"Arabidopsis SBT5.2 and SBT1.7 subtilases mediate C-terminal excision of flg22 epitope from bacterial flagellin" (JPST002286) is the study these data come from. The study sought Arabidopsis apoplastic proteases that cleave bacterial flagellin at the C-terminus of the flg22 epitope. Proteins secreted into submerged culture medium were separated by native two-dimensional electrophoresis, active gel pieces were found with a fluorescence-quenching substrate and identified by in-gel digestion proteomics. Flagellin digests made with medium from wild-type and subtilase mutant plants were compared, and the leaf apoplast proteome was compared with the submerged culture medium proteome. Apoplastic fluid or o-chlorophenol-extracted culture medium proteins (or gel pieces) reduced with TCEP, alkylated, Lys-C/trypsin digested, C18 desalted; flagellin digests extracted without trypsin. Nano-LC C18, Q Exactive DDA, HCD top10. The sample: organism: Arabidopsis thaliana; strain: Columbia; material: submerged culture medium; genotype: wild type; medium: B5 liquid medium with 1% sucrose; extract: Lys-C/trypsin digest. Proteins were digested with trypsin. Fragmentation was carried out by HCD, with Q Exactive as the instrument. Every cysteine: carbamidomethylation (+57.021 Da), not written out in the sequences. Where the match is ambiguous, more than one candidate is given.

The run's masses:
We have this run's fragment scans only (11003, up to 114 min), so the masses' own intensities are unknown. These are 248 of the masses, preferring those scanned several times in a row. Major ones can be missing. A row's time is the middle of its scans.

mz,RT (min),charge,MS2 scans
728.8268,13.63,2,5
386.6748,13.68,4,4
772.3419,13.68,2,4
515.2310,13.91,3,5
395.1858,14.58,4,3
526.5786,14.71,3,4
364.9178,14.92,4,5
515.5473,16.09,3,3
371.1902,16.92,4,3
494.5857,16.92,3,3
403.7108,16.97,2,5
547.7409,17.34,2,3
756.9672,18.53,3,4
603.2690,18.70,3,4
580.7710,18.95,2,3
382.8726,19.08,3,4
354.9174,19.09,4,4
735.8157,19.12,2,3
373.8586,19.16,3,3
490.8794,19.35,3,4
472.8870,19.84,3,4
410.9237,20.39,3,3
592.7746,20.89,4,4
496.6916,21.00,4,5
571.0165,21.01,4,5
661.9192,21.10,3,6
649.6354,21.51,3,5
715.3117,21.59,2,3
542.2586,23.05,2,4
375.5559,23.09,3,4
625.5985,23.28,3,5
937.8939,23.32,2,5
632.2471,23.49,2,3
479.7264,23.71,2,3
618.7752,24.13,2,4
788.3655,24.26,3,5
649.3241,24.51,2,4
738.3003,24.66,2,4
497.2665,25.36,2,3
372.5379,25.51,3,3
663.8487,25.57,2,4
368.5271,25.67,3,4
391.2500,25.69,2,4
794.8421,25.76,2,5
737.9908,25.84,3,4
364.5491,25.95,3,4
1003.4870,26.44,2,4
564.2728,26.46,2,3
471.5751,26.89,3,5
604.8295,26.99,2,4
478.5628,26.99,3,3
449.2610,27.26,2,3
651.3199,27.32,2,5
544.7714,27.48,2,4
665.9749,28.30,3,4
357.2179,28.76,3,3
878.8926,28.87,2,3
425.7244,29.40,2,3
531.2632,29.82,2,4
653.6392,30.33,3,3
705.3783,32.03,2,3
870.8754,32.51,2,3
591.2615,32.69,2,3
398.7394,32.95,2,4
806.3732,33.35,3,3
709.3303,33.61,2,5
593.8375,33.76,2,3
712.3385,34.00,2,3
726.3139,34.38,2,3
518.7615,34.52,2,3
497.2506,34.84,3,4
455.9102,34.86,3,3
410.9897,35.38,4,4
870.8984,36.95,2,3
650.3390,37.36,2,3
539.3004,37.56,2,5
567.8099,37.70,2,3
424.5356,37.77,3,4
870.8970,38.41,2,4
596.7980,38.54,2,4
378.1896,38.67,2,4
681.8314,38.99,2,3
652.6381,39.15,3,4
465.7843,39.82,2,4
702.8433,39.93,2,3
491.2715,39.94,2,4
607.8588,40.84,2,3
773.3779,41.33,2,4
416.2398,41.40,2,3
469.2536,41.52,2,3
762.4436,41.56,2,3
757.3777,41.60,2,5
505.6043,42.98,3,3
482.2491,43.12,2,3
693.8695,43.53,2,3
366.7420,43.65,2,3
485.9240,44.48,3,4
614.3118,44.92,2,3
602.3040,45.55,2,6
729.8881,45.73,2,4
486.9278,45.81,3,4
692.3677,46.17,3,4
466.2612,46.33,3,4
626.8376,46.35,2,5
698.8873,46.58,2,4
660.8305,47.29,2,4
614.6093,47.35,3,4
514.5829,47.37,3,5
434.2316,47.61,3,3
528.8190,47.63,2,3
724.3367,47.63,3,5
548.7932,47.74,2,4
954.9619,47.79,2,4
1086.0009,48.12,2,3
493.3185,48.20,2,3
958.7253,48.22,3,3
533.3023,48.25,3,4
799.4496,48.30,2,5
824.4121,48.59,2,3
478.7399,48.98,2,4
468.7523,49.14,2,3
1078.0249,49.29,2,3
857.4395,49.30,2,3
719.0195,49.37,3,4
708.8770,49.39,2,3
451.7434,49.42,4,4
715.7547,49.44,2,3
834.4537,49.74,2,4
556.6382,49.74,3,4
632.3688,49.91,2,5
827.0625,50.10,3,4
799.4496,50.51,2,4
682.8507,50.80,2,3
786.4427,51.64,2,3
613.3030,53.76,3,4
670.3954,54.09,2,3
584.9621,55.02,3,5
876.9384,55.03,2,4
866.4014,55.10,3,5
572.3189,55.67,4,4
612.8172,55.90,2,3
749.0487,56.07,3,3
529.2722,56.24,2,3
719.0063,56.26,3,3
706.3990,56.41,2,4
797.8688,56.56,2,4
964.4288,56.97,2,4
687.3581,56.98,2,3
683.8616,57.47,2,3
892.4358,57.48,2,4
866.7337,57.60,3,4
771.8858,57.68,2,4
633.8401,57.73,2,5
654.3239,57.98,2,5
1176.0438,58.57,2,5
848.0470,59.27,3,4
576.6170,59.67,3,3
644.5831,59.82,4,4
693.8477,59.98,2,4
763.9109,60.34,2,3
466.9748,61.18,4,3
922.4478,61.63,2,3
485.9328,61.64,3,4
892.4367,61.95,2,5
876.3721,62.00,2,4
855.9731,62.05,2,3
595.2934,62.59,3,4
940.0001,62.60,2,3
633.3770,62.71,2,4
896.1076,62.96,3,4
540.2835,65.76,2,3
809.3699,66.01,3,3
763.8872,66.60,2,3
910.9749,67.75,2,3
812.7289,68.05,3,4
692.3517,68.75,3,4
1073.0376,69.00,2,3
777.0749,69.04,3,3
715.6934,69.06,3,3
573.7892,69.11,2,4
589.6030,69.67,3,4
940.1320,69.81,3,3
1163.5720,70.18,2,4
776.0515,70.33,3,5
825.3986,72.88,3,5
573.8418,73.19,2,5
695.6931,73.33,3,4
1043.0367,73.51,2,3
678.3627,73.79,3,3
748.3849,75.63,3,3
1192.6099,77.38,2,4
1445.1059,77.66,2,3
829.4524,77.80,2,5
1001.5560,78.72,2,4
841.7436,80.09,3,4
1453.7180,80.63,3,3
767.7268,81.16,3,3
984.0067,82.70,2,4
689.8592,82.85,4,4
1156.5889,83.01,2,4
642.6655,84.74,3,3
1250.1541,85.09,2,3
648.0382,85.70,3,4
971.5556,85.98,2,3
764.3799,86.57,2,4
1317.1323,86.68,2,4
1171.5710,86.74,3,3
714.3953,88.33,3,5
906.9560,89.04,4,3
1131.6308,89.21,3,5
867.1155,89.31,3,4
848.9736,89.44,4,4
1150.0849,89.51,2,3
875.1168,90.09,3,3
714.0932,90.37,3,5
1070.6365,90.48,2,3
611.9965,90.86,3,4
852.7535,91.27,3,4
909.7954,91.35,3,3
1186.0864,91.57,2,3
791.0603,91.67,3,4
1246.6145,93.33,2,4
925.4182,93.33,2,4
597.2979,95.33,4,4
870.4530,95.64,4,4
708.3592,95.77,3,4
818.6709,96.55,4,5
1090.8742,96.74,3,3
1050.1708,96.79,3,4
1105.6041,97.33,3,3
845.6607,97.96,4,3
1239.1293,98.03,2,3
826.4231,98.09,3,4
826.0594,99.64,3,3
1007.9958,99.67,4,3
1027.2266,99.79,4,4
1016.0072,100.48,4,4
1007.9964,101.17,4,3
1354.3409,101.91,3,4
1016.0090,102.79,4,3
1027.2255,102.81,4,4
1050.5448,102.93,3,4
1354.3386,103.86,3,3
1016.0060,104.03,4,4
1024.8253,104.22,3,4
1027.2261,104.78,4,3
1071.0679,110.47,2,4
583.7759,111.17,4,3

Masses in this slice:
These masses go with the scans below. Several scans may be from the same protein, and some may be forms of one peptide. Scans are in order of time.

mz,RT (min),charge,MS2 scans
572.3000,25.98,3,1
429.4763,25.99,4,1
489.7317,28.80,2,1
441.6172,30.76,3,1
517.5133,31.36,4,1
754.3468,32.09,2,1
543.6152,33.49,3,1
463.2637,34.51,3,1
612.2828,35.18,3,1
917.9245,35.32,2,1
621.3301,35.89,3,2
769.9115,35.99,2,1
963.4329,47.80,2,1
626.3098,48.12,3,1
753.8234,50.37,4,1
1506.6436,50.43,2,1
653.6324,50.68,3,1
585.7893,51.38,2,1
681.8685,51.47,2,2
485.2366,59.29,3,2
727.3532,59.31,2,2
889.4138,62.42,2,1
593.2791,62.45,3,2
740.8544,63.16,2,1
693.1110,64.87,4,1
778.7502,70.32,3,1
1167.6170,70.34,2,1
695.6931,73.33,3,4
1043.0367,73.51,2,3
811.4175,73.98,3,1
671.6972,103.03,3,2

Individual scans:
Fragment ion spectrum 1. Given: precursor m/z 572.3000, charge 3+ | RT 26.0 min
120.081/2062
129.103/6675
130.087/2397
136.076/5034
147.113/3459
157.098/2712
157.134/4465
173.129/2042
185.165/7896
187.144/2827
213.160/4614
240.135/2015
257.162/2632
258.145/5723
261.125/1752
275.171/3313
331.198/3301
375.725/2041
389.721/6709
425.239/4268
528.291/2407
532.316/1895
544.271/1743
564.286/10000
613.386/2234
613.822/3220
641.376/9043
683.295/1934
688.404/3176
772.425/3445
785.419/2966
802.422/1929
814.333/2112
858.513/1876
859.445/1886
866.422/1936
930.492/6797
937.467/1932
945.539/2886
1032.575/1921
Candidate: GRVNTLHAYDVVDQK, probability 0.99
Marked peaks:
mz,ion
129.103,y1-H2O
130.087,y1-NH3
136.076,Y immonium
147.113,y1
257.162,y2-H2O
258.145,y2-NH3
275.171,y2
389.721,b7^2
425.239,b8^2
528.291,b5
564.286,b10^2
613.822,b11^2
641.376,b6
866.422,y7
937.467,y8

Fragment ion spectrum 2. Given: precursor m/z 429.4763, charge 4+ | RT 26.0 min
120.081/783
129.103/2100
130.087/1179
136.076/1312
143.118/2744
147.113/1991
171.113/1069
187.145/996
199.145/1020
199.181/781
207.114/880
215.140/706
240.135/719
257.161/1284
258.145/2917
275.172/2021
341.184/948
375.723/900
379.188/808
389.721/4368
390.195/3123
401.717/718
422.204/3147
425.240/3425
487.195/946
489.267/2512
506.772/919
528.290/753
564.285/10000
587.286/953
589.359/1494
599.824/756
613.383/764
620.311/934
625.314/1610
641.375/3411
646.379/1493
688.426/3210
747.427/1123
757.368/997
Same neutral mass as scan 1, in a different charge state and at about the same time. Shared peaks include that scan's b5, b6, b7^2, b8^2, b10^2, y1 and y2.
Candidate: GRVNTLHAYDVVDQK, probability 0.99
Marked peaks:
mz,ion
129.103,y1-H2O
130.087,y1-NH3
136.076,Y immonium
147.113,y1
187.145,internal TL-CO
199.145,internal VV
215.140,internal TL
257.161,y2-H2O
258.145,y2-NH3
275.172,y2
389.721,b7^2
390.195,y3
425.240,b8^2
487.195,internal HAYD
489.267,y4
506.772,b9^2
528.290,b5
564.285,b10^2
613.383,a6
641.375,b6

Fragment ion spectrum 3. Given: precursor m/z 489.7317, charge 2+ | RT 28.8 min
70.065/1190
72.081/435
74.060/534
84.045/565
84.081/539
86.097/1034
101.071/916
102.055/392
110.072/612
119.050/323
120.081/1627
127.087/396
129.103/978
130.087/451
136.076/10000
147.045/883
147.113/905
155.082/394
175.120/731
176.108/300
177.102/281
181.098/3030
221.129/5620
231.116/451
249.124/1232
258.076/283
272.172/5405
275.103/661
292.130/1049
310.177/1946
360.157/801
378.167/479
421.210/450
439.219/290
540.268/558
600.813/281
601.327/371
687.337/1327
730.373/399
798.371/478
Candidate: YQFTEYK, probability 0.99
Marked peaks:
mz,ion
74.060,T immonium
84.045,E-H2O immonium
84.081,K-NH3 immonium
101.071,Q immonium
102.055,E immonium
120.081,F immonium
129.103,y1-H2O
130.087,y1-NH3
136.076,Y immonium
147.113,y1
221.129,internal FT-CO
249.124,internal FT
275.103,b2-NH3
292.130,b2
310.177,y2
360.157,internal FTE-H2O
378.167,internal FTE
421.210,y3-H2O
439.219,y3
540.268,y4
687.337,y5
798.371,y6-NH3

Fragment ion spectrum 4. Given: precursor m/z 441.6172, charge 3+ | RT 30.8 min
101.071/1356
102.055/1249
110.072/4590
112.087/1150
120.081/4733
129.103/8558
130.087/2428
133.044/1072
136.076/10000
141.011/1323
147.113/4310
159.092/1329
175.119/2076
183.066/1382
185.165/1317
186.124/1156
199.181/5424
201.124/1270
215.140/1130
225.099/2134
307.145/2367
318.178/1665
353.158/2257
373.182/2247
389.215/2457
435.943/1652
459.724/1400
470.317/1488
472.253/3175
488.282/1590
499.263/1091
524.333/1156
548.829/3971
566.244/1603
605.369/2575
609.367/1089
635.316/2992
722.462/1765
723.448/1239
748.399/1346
Candidate: RLTVLGAALRPR, probability 0.70; or IIRIRNPLAEK, probability 0.05
More than one peptide fits the precursor and some of the fragments.
Marked peaks under the best match:
mz,ion
112.087,R-NH3 immonium
175.119,y1
186.124,b3^2
435.943,precursor-NH3^3
470.317,b4
524.333,y4-NH3

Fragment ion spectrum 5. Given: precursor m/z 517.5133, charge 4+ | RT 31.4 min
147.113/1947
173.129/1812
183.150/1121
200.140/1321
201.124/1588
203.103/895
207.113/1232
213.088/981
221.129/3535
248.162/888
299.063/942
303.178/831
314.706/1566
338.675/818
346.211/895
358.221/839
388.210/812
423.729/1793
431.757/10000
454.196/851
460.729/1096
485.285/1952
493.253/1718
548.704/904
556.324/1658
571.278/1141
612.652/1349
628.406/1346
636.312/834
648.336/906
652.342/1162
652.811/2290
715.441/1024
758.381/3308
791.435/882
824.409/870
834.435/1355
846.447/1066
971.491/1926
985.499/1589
Candidate: unidentified

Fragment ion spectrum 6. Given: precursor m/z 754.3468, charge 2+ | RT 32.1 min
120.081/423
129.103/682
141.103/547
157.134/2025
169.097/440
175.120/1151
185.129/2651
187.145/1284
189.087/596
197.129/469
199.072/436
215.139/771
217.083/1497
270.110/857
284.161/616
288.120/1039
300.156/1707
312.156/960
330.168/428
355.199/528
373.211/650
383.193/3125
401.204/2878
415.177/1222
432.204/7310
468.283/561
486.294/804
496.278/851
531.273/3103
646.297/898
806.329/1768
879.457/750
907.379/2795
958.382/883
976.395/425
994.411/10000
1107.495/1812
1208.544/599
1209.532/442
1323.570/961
Candidate: LADTISTCDVPCR, probability 0.99
Marked peaks:
mz,ion
157.134,a2
175.120,y1
185.129,b2
187.145,internal TI-CO
189.087,internal ST
197.129,internal VP
199.072,internal DT-H2O
215.139,internal TI
217.083,internal DT
270.110,internal ADT-H2O
288.120,internal ADT
300.156,b3
312.156,internal DVP
330.168,internal DTI
373.211,a4
383.193,b4-H2O
401.204,b4
415.177,y3-NH3
432.204,y3
496.278,b5-H2O
531.273,y4
646.297,y5
806.329,y6
907.379,y7
976.395,y8-H2O
994.411,y8
1107.495,y9
1208.544,y10
1323.570,y11

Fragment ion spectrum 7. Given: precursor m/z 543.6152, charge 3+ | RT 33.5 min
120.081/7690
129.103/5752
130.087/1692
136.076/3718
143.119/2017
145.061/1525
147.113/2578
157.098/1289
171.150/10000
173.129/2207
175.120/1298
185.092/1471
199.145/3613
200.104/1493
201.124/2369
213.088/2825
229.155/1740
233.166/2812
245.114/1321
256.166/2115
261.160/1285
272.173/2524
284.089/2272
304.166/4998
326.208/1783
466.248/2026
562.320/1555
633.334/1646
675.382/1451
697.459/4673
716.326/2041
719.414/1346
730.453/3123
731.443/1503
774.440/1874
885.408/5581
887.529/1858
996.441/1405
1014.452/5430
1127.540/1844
Candidate: VVGVFLEGGTQEEHK, probability 0.90
Marked peaks:
mz,ion
120.081,F immonium
129.103,y1-H2O
130.087,y1-NH3
147.113,y1
171.150,a2
199.145,b2
256.166,b3
304.166,internal GVF
885.408,y8
996.441,y9-H2O
1014.452,y9
1127.540,y10

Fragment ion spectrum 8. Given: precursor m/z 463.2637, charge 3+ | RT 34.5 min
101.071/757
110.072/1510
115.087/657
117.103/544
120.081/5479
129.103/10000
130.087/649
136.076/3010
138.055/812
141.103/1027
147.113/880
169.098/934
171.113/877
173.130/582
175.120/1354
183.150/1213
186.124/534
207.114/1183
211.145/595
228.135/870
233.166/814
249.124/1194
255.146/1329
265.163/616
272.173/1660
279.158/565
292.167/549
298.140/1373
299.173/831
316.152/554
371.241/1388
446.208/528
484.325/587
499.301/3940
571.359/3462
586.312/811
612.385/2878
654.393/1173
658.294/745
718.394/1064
Candidate: YKPAPIM[Oxidation]SLVPR, probability 0.99
Marked peaks:
mz,ion
136.076,Y immonium
175.120,y1
186.124,y3^2
255.146,y2-NH3
272.173,y2
279.158,b5^2
292.167,b2
371.241,y3
484.325,y4
571.359,y5
654.393,y6-CH4SO
718.394,y6

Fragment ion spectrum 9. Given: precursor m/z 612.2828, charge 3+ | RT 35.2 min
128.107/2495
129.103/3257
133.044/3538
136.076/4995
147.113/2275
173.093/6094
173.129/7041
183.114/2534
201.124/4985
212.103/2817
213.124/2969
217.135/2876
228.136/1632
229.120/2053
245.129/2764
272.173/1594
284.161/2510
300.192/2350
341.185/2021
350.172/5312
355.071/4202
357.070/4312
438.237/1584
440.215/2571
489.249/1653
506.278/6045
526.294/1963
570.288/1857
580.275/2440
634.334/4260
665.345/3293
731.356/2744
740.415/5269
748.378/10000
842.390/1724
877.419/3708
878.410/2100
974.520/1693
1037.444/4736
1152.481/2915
Candidate: VTTGPNLDCENQRPFS, probability 0.99
Marked peaks:
mz,ion
133.044,C(cam) immonium
173.129,a2
183.114,b2-H2O
201.124,b2
212.103,internal PN
228.136,internal NL
229.120,internal LD
245.129,y4-NH3^2
284.161,b3-H2O
341.185,b4-H2O
350.172,y3
438.237,b5-H2O
440.215,internal PNLD
489.249,y4-NH3
506.278,y4
570.288,b6
634.334,y5
731.356,y6-NH3
748.378,y6
877.419,y7
1037.444,y8
1152.481,y9

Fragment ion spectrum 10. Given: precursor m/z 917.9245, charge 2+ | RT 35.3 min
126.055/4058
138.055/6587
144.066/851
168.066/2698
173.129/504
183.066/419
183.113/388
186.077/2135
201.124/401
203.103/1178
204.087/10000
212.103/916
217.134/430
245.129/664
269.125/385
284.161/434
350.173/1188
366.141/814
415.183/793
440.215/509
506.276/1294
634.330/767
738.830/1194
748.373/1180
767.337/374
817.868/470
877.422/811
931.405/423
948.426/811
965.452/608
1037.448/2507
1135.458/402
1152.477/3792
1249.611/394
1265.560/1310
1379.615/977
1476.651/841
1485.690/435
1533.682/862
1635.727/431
Same neutral mass as scan 9, at another charge and at about the same time. The peaks in common include scan 9's b2, y3, y4, y5, y6, y7, y8 and y9.
Candidate: VTTGPNLDCENQRPFS, probability 0.99
Marked peaks:
mz,ion
173.129,a2
183.113,b2-H2O
201.124,b2
269.125,internal GPN
284.161,b3-H2O
350.173,y3
440.215,internal PNLD
506.276,y4
634.330,y5
738.830,y12^2
748.373,y6
767.337,y13^2
817.868,y14^2
877.422,y7
1037.448,y8
1135.458,y9-NH3
1152.477,y9
1265.560,y10
1379.615,y11
1476.651,y12
1485.690,b13
1533.682,y13

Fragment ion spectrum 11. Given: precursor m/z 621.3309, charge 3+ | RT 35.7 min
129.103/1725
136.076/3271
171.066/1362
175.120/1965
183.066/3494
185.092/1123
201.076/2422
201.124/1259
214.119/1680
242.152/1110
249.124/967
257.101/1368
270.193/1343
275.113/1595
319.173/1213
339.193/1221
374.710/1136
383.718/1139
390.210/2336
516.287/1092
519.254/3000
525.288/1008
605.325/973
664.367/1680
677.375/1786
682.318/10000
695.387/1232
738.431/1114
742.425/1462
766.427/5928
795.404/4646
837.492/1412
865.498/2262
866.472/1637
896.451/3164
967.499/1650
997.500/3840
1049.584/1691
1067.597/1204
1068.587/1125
Candidate: RIPPSGSAVTTLYEASGR, probability 0.99
Marked peaks:
mz,ion
136.076,Y immonium
175.120,y1
185.092,internal PS
201.124,internal VT
270.193,b2
319.173,y3
339.193,b7-H2O^2
374.710,b8-H2O^2
383.718,b8^2
390.210,y4
519.254,y5
525.288,b11-H2O^2
677.375,b7-H2O
682.318,y6
695.387,b7
738.431,a8
766.427,b8
795.404,y7
865.498,b9
896.451,y8
997.500,y9
1049.584,b11-H2O
1067.597,b11

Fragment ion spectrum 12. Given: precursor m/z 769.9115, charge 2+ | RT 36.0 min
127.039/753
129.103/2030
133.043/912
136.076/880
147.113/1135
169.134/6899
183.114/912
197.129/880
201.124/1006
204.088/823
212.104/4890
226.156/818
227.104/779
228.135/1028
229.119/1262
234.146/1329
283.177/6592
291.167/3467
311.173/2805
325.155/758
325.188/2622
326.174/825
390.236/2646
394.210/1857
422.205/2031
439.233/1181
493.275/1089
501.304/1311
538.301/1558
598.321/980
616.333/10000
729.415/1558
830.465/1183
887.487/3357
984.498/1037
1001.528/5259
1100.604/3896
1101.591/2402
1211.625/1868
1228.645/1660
Candidate: GGPVQVNGTLPEVGSK, probability 0.99
Marked peaks:
mz,ion
129.103,y1-H2O
147.113,y1
169.134,internal PV-CO
197.129,internal PV
201.124,internal EV-CO
212.104,b3
227.104,internal PE
228.135,internal VQ
229.119,internal EV
234.146,y2
283.177,a4
291.167,y3
311.173,b4
325.188,internal PVQ
326.174,internal PEV
390.236,y4
422.205,b5-NH3
439.233,b5
538.301,b6
598.321,y6-H2O
616.333,y6
729.415,y7
830.465,y8
887.487,y9
984.498,y10-NH3
1001.528,y10
1100.604,y11
1211.625,y12-NH3

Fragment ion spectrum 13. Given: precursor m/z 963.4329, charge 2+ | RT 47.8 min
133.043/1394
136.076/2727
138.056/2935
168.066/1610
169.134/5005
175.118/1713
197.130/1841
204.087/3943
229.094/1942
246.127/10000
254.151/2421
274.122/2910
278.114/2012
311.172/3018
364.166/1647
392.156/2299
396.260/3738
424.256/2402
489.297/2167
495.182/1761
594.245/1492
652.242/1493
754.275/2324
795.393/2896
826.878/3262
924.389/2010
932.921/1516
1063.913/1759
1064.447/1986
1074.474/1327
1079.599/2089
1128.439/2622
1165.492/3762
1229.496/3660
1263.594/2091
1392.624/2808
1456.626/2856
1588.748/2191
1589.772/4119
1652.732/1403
Candidate: CIPVGGITGM[Oxidation]GLCVCCR, probability 0.99
Marked peaks:
mz,ion
133.043,a1
175.118,y1
246.127,a2
254.151,internal PVG
274.122,b2
311.172,internal PVGG
424.256,internal PVGGI
495.182,y3
594.245,y4
754.275,y5
826.878,y15^2
924.389,y7
1064.447,y9-CH4SO
1128.439,y9
1165.492,y10-CH4SO
1229.496,y10
1392.624,y13-CH4SO
1456.626,y13
1652.732,y15

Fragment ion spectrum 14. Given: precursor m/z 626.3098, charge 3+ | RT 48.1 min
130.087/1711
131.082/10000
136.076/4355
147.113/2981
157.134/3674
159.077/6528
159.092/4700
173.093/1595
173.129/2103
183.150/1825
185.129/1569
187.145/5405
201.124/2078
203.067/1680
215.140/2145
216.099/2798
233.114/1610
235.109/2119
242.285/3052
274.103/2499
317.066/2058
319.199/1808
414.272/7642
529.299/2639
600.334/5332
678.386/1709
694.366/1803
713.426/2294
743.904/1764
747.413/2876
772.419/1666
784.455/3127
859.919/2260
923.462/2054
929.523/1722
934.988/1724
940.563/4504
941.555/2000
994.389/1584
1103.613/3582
Candidate: SADFSEHYGVAIADGPLK, probability 0.99
Marked peaks:
mz,ion
130.087,y1-NH3
131.082,a2
136.076,Y immonium
147.113,y1
157.134,internal AI-CO
159.077,b2
185.129,internal AI
235.109,internal FS
274.103,b3
414.272,y4
529.299,y5
600.334,y6
713.426,y7
784.455,y8
859.919,y16^2
940.563,y10
994.389,b9
1103.613,y11

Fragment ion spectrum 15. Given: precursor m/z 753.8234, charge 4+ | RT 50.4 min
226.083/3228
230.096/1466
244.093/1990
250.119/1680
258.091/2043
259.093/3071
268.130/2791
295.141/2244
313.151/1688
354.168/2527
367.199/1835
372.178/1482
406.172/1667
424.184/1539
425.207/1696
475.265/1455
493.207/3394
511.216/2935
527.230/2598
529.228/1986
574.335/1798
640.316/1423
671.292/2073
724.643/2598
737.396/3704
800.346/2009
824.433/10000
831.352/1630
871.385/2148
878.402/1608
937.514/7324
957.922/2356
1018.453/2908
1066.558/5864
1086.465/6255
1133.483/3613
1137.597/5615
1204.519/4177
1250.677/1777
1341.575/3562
Candidate: ENPTSPSQPCCTALQHADFACLCGYK, probability 0.99
Marked peaks:
mz,ion
226.083,b2-H2O
230.096,internal PC-CO
244.093,b2
258.091,internal PC
313.151,a3
367.199,y3
424.184,b4-H2O
511.216,b5-H2O
527.230,y4
529.228,b5
640.316,y5
671.292,y11^2
724.643,y18^3
800.346,y6
871.385,y7
957.922,y16^2
1018.453,y8
1086.465,y18^2
1133.483,y9
1204.519,y10
1341.575,y11

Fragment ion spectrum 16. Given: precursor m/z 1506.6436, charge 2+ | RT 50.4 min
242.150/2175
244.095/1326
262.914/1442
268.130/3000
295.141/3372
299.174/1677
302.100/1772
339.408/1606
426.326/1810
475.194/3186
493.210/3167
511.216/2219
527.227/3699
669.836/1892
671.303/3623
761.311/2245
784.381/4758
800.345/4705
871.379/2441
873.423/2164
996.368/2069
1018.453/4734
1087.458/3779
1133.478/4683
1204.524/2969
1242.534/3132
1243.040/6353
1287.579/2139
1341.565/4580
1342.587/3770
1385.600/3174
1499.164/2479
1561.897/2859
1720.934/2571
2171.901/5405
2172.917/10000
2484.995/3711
Same neutral mass as scan 15, in a different charge state and at about the same time. The peaks in common include that scan's b2, y4, y6, y7, y8, y9, y10 and y11.
Candidate: ENPTSPSQPCCTALQHADFACLCGYK, probability 0.90
Marked peaks:
mz,ion
244.095,b2
511.216,b5-H2O
527.227,y4
800.345,y6
871.379,y7
1018.453,y8
1133.478,y9
1204.524,y10
1242.534,y21^2
1243.040,y21^2+i
1341.565,y11
2171.901,y18
2172.917,y18+i

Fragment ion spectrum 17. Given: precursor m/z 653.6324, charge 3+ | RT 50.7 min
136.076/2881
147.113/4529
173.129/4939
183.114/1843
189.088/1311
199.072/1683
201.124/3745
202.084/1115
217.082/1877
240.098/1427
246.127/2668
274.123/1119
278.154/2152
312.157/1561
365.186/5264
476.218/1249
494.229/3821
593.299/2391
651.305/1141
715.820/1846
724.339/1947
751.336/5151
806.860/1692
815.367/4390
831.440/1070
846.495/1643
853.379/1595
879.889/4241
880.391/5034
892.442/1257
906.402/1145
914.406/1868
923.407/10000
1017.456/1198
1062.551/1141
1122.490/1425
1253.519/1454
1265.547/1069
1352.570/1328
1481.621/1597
Candidate: LSEQAERYEEMVESMK, probability 0.99
Marked peaks:
mz,ion
136.076,Y immonium
147.113,y1
173.129,a2
183.114,b2-H2O
189.088,internal SE-CO
199.072,internal SE-H2O
201.124,b2
217.082,internal SE
278.154,y2
312.157,b3-H2O
365.186,y3
476.218,y4-H2O
494.229,y4
593.299,y5
651.305,y10^2
715.820,y11^2
724.339,y6
751.336,y12^2
806.860,y13-NH3^2
815.367,y13^2
853.379,y7
879.889,y14^2
880.391,y14^2+i
914.406,y15-H2O^2
923.407,y15^2

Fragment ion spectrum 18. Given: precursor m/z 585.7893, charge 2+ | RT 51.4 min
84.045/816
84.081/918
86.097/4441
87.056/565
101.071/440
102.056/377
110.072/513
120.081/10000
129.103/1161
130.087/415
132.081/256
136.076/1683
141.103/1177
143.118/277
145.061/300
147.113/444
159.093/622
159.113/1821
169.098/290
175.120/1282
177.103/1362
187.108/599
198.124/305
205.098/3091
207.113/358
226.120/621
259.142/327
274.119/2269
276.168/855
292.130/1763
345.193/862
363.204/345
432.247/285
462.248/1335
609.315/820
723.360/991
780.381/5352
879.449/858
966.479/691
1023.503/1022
Candidate: FGSVGNFWTR, probability 0.99
Marked peaks:
mz,ion
87.056,N immonium
120.081,F immonium
145.061,internal GS
159.093,W immonium
159.113,internal SV-CO
169.098,internal SV-H2O
175.120,y1
177.103,a2
187.108,internal SV
205.098,b2
259.142,y2-NH3
274.119,b3-H2O
276.168,y2
292.130,b3
462.248,y3
609.315,y4
723.360,y5
780.381,y6
879.449,y7
966.479,y8
1023.503,y9

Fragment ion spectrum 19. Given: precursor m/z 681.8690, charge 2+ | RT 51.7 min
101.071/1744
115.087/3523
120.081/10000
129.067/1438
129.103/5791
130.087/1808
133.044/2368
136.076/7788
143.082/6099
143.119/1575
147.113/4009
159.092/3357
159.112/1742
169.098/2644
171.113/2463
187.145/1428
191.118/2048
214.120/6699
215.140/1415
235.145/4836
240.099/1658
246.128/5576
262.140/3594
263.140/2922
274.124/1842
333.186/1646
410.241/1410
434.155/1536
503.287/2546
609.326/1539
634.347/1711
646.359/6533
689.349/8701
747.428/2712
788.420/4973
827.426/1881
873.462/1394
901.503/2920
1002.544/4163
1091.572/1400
Candidate: AAAFTLVGEGLADK, probability 0.99
Marked peaks:
mz,ion
115.087,a2
120.081,F immonium
129.103,y1-H2O
130.087,y1-NH3
143.082,b2
143.119,internal GL-CO
147.113,y1
171.113,internal GL
187.145,internal TL-CO
214.120,b3
215.140,internal TL
262.140,y2
503.287,y5
689.349,y7
788.420,y8
901.503,y9
1002.544,y10

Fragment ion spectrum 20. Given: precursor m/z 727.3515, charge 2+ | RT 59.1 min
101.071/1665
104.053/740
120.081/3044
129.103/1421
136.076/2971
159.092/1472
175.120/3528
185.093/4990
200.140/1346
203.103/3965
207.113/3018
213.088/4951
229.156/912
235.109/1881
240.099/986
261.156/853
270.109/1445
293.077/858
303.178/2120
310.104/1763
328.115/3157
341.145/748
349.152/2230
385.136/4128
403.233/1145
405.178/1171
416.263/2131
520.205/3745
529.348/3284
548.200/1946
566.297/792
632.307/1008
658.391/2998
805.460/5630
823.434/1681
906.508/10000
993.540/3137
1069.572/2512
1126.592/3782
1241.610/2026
Candidate: DPDGYTFELIQR, probability 0.99
Marked peaks:
mz,ion
101.071,Q immonium
120.081,F immonium
136.076,Y immonium
175.120,y1
185.093,a2
213.088,b2
270.109,internal PDG
303.178,y2
310.104,b3-H2O
328.115,b3
385.136,b4
403.233,y6^2
416.263,y3
520.205,a5
529.348,y4
548.200,b5
658.391,y5
805.460,y6
906.508,y7
1069.572,y8
1126.592,y9
1241.610,y10

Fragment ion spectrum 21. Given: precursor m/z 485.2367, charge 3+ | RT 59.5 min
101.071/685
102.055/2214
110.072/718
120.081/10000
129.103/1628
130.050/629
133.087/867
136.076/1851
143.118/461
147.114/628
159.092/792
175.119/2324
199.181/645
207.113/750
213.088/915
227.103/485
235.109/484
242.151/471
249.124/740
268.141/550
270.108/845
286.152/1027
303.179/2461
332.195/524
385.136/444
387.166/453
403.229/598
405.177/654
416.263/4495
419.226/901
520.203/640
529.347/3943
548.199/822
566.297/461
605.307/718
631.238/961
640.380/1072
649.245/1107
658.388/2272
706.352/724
The same neutral mass as scan 20, at another charge and at about the same time. Shared peaks include that scan's b4, b5, y1, y2, y3, y4, y5 and y6^2.
Candidate: DPDGYTFELIQR, probability 0.99
Marked peaks:
mz,ion
101.071,Q immonium
102.055,E immonium
120.081,F immonium
136.076,Y immonium
175.119,y1
213.088,b2
242.151,internal IQ
249.124,internal TF
270.108,internal PDG
286.152,y2-NH3
303.179,y2
385.136,b4
403.229,y6^2
416.263,y3
520.203,a5
529.347,y4
548.199,b5
631.238,b6-H2O
640.380,y5-H2O
649.245,b6
658.388,y5

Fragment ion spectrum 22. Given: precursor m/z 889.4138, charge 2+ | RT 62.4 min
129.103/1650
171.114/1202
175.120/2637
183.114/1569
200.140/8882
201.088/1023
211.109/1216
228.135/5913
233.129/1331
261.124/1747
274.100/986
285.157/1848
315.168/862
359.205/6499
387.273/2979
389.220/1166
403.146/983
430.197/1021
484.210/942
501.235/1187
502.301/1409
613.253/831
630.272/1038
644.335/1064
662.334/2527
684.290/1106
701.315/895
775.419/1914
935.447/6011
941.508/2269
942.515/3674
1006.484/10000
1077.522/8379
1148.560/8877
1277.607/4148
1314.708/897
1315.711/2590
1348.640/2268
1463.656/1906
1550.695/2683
Candidate: NLSDAEAAACLCDLVR, probability 0.99
Marked peaks:
mz,ion
175.120,y1
200.140,a2
201.088,internal AE
211.109,b2-NH3
228.135,b2
315.168,b3
387.273,y3
403.146,internal SDAE
430.197,b4
484.210,b5-NH3
501.235,b5
502.301,y4
613.253,b6-NH3
630.272,b6
662.334,y5
684.290,b7-NH3
701.315,b7
775.419,y6
935.447,y7
1006.484,y8
1077.522,y9
1148.560,y10
1277.607,y11
1348.640,y12
1463.656,y13
1550.695,y14

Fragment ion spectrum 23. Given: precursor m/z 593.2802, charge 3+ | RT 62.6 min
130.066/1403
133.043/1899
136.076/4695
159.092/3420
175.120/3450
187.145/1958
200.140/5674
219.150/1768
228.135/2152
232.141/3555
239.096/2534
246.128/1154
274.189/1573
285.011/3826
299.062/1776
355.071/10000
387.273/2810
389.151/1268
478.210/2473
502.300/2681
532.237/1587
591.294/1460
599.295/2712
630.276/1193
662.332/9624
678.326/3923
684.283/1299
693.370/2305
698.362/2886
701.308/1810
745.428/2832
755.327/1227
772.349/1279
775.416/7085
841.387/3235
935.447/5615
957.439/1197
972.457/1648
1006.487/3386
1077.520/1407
Same neutral mass as scan 22, at another charge and at about the same time. Recurring here: scan 22's y1, y3, y4, y5, y6, y7, y8 and y9.
Candidate: NLSDAEAAACLCDLVR, probability 0.99
Marked peaks:
mz,ion
133.043,C(cam) immonium
175.120,y1
200.140,a2
228.135,b2
274.189,y2
387.273,y3
389.151,internal LCD
502.300,y4
630.276,b6
662.332,y5
684.283,b7-NH3
701.308,b7
755.327,b8-NH3
772.349,b8
775.416,y6
935.447,y7
1006.487,y8
1077.520,y9

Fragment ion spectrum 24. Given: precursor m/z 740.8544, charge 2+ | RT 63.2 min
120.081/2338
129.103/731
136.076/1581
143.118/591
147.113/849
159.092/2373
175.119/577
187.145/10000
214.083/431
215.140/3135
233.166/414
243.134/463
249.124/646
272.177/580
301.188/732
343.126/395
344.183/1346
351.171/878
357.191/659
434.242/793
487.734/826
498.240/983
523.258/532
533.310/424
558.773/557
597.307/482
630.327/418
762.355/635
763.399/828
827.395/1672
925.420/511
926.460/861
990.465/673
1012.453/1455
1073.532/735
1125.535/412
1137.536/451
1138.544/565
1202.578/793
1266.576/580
Candidate: TIEFYTEVFGM[Oxidation]K, probability 0.99
Marked peaks:
mz,ion
120.081,F immonium
129.103,y1-H2O
136.076,Y immonium
147.113,y1
187.145,a2
215.140,b2
243.134,internal IE
344.183,b3
351.171,y3
434.242,y4-CH4SO
498.240,y4
533.310,y5-CH4SO
597.307,y5
763.399,y7-CH4SO
827.395,y7
926.460,y8-CH4SO
990.465,y8
1073.532,y9-CH4SO
1137.536,y9
1138.544,y9+i
1202.578,y10-CH4SO
1266.576,y10
Likely interfering peptide: GIWISYWSQADR, charge 2, m/z 741.36; its peaks: y1 175.119, b3 357.191, y6 762.355, y7 925.420, y8 1012.453, y9 1125.535

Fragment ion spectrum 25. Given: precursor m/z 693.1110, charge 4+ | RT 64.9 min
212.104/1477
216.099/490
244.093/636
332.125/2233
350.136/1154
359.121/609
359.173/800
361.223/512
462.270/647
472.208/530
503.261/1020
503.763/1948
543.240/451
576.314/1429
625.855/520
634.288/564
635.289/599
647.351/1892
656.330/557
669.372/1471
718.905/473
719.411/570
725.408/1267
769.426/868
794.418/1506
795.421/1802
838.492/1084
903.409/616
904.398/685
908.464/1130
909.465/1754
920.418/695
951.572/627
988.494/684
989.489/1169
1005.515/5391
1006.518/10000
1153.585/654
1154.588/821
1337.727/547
Candidate: AINEDILDQGYTVSGNQLINHLSVR, probability 0.90
Marked peaks:
mz,ion
361.223,y3
543.240,b5
625.855,y11^2
656.330,b6
669.372,y12^2
718.905,y13^2
719.411,y13^2+i
725.408,y6
769.426,y14^2
838.492,y7
951.572,y8
1337.727,y12

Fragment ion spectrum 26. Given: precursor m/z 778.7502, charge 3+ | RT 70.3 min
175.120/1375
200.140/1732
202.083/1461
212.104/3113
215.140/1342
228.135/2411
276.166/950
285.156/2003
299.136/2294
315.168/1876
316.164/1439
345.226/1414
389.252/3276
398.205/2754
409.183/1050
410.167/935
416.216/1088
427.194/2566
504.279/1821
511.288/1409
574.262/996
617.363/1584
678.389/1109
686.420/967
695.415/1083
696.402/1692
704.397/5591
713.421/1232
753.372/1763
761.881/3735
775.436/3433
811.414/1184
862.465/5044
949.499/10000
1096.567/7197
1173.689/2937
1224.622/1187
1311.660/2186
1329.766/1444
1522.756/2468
Candidate: NSLTLLAVPNSQFSSASLDLTR, probability 0.99
Marked peaks:
mz,ion
175.120,y1
202.083,b2
212.104,internal PN
215.140,internal LT
276.166,y2
299.136,internal PNS
315.168,b3
389.252,y3
398.205,b4-H2O
416.216,b4
427.194,internal PNSQ
504.279,y4
511.288,b5-H2O
574.262,internal PNSQF
617.363,y5
695.415,b7-H2O
704.397,y6
713.421,b7
753.372,y14-NH3^2
761.881,y14^2
775.436,y7
811.414,y15^2
862.465,y8
949.499,y9
1096.567,y10
1224.622,y11
1311.660,y12
1522.756,y14

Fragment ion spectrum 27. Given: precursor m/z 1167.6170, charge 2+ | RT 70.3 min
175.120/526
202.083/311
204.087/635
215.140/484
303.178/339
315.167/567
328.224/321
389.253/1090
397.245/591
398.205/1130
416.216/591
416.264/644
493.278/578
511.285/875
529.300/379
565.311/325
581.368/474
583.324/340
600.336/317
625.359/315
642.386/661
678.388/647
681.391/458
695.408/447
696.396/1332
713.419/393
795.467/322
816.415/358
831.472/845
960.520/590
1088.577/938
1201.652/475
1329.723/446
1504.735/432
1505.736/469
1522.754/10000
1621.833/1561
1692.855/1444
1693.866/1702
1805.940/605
The same neutral mass as scan 26, in a different charge state and at about the same time. Recurring here: scan 26's b2, b3, b4, b7, y1, y3 and y14.
Candidate: NSLTLLAVPNSQFSSASLDLTR, probability 0.90
Marked peaks:
mz,ion
175.120,y1
202.083,b2
215.140,internal LT
315.167,b3
328.224,internal LTL
389.253,y3
398.205,b4-H2O
416.216,b4
511.285,b5-H2O
529.300,b5
600.336,y5-NH3
625.359,b6-NH3
642.386,b6
695.408,b7-H2O
696.396,b7-NH3
713.419,b7
795.467,b8-NH3
1504.735,y14-H2O
1505.736,y14-NH3
1522.754,y14
1621.833,y15
1692.855,y16
1693.866,y16+i
1805.940,y17

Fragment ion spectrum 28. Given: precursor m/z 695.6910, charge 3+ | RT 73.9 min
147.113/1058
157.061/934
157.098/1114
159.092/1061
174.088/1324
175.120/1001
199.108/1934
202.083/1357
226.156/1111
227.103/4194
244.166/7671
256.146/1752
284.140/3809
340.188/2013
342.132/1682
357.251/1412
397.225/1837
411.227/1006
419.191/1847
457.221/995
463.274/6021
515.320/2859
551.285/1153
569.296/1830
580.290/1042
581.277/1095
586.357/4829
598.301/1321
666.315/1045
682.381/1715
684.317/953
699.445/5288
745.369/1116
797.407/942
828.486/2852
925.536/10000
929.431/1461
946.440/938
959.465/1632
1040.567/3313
Candidate: NSPWLGSFGVDPELASALPK, probability 0.99
Marked peaks:
mz,ion
147.113,y1
157.098,internal GV
159.092,W immonium
174.088,a2
199.108,internal PE-CO
202.083,b2
226.156,y2-H2O
227.103,internal PE
244.166,y2
256.146,internal PW-CO
284.140,internal PW
340.188,internal PEL
342.132,internal DPE
357.251,y3
397.225,internal PWL
411.227,internal PELA
419.191,internal FGVD
463.274,y9^2
515.320,y5
569.296,internal PELASA
580.290,b5-H2O
581.277,b5-NH3
586.357,y6
598.301,b5
699.445,y7
828.486,y8
925.536,y9
946.440,b9
1040.567,y10

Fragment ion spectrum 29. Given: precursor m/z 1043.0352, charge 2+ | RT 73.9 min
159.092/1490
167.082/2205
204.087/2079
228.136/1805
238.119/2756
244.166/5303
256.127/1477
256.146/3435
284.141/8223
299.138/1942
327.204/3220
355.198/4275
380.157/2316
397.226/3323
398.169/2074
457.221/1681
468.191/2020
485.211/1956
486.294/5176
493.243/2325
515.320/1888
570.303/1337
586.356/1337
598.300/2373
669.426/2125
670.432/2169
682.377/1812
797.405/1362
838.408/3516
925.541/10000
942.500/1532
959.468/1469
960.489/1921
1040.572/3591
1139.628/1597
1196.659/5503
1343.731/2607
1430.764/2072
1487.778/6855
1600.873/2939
Same neutral mass as scan 28, in a different charge state and at about the same time. Recurring here: scan 28's b5, y2, y5, y6, y9 and y10.
Candidate: NSPWLGSFGVDPELASALPK, probability 0.99
Marked peaks:
mz,ion
159.092,W immonium
244.166,y2
256.146,internal PW-CO
284.141,internal PW
299.138,b3
397.226,internal PWL
457.221,a4
468.191,b4-NH3
485.211,b4
515.320,y5
570.303,a5
586.356,y6
598.300,b5
925.541,y9
942.500,y18^2
1040.572,y10
1139.628,y11
1196.659,y12
1343.731,y13
1430.764,y14
1487.778,y15
1600.873,y16

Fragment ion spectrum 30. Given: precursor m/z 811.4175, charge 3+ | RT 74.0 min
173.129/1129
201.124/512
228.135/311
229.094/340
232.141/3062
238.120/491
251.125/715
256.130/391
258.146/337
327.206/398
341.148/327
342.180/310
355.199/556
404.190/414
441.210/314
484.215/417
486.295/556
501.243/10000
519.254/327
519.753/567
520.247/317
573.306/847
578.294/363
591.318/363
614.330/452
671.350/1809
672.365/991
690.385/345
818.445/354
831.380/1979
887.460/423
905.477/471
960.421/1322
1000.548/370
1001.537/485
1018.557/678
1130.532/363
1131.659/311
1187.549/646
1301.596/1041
Candidate: TVGYGLVTNIINGGLECGIPGDGR, probability 0.90
Marked peaks:
mz,ion
173.129,a2
201.124,b2
228.135,internal NI
229.094,internal NGG
232.141,y2
251.125,y5^2
258.146,b3
342.180,internal INGG
404.190,y4
484.215,y5-NH3
501.243,y5
573.306,b6-H2O
591.318,b6
614.330,y6
671.350,y7
690.385,b7
831.380,y8
887.460,b9-H2O
905.477,b9
960.421,y9
1000.548,b10-H2O
1001.537,b10-NH3
1018.557,b10
1130.532,y11
1187.549,y12
1301.596,y13

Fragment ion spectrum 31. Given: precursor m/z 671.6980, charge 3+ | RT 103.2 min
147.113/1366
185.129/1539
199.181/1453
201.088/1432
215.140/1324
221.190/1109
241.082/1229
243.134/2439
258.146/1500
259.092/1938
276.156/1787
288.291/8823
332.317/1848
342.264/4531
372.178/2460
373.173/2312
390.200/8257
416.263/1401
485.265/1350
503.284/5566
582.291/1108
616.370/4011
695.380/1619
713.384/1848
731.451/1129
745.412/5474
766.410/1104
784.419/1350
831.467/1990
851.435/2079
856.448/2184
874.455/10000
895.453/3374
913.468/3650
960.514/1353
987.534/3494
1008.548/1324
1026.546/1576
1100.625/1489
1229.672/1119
Candidate: IATVEQAAELIEELINEK, probability 0.99
Marked peaks:
mz,ion
147.113,y1
185.129,b2
201.088,internal AE
215.140,internal EL-CO
241.082,internal EE-H2O
243.134,internal EL
258.146,y2-H2O
259.092,internal EE
276.156,y2
372.178,internal IEE
373.173,y3-NH3
390.200,y3
485.265,internal ELIE
503.284,y4
616.370,y5
695.380,b7-H2O
713.384,b7
745.412,y6
766.410,b8-H2O
784.419,b8
856.448,y7-H2O
874.455,y7
895.453,b9-H2O
913.468,b9
987.534,y8
1008.548,b10-H2O
1026.546,b10
1100.625,y9
1229.672,y10

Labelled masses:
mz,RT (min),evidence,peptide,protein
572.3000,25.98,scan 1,GRVNTLHAYDVVDQK,NSP5
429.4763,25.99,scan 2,GRVNTLHAYDVVDQK,NSP5
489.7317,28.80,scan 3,YQFTEYK,Secreted protein (Q87XZ0)
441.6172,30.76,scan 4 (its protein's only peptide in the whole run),RLTVLGAALRPR (uncertain),"Aspergillus nuclease S1 (A0A7G2EZ87), if the peptide is right (rests on one peptide)"
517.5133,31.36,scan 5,unassigned,-
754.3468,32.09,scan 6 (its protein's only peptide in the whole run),LADTISTCDVPCR,At4g22235 (rests on one peptide)
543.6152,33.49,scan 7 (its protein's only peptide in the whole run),VVGVFLEGGTQEEHK,MDAR3 (rests on one peptide)
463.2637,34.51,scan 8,YKPAPIM[Oxidation]SLVPR,Glycoside hydrolase family 19 catalytic domain-containing protein (A0A654FL20)
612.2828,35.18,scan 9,VTTGPNLDCENQRPFS,Glycoside hydrolase family 19 catalytic domain-containing protein (A0A654FL20)
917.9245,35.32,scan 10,VTTGPNLDCENQRPFS,Glycoside hydrolase family 19 catalytic domain-containing protein (A0A654FL20)
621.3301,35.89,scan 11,RIPPSGSAVTTLYEASGR,FLA4
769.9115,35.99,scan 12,GGPVQVNGTLPEVGSK,tpx
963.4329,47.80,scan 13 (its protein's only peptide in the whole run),CIPVGGITGM[Oxidation]GLCVCCR,At4g22230 (rests on one peptide)
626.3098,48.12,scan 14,SADFSEHYGVAIADGPLK,tpx
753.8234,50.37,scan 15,ENPTSPSQPCCTALQHADFACLCGYK,DIR1
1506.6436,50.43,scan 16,ENPTSPSQPCCTALQHADFACLCGYK,DIR1
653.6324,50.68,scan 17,LSEQAERYEEMVESMK,phosphoenolpyruvate carboxylase (A0A7G2EJX0)
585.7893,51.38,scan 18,FGSVGNFWTR,Glycoside hydrolase family 19 catalytic domain-containing protein (A0A654FL20)
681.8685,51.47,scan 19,AAAFTLVGEGLADK,tpx
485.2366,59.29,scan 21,DPDGYTFELIQR,GLX1
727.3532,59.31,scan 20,DPDGYTFELIQR,GLX1
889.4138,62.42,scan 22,NLSDAEAAACLCDLVR,Hydrophobic seed protein domain-containing protein (A0A5S9XUT2)
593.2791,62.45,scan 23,NLSDAEAAACLCDLVR,Hydrophobic seed protein domain-containing protein (A0A5S9XUT2)
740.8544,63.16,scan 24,TIEFYTEVFGM[Oxidation]K,GLX1
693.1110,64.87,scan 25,AINEDILDQGYTVSGNQLINHLSVR,Secreted protein (Q87XZ0)
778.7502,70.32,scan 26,NSLTLLAVPNSQFSSASLDLTR,FLA4
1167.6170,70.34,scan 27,NSLTLLAVPNSQFSSASLDLTR,FLA4
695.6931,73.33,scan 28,NSPWLGSFGVDPELASALPK,DIR1
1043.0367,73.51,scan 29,NSPWLGSFGVDPELASALPK,DIR1
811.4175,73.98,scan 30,TVGYGLVTNIINGGLECGIPGDGR,Glycoside hydrolase family 19 catalytic domain-containing protein (A0A654FL20)
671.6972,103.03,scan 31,IATVEQAAELIEELINEK,ACP1

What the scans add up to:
- Scans 3 and 25: 2 peptides of Secreted protein (PSPTO_4030, Q87XZ0, Pseudomonas syringae). These scans cover residues 47-71 and 111-117 of its 138 residues.
- Scans 8, 9, 10, 18 and 30: 4 peptides of Glycoside hydrolase family 19 catalytic domain-containing protein (At4g01700, A0A654FL20, Arabidopsis thaliana). These scans cover residues 33-44, 80-89, 225-248 and 265-280 of its 280 residues.
- Scans 11, 26 and 27: 2 peptides of Fasciclin-like arabinogalactan protein 4 (FLA4, Q9SNC3, Arabidopsis thaliana). These scans cover residues 61-82 and 109-126 of its 420 residues.
- Scans 12, 14 and 19: 3 peptides of Thiol peroxidase (tpx, Q881X9, Pseudomonas syringae). These scans cover residues 8-37 and 110-127 of its 166 residues.
- Scans 15, 16, 28 and 29: 2 peptides of Putative lipid-transfer protein DIR1 (DIR1, Q8W453, Arabidopsis thaliana). These scans cover residues 47-92 of its 102 residues.
- Scans 20, 21 and 24: 2 peptides of Lactoylglutathione lyase GLX1 (GLX1, O65398, Arabidopsis thaliana). These scans cover residues 31-42 and 130-141 of its 283 residues.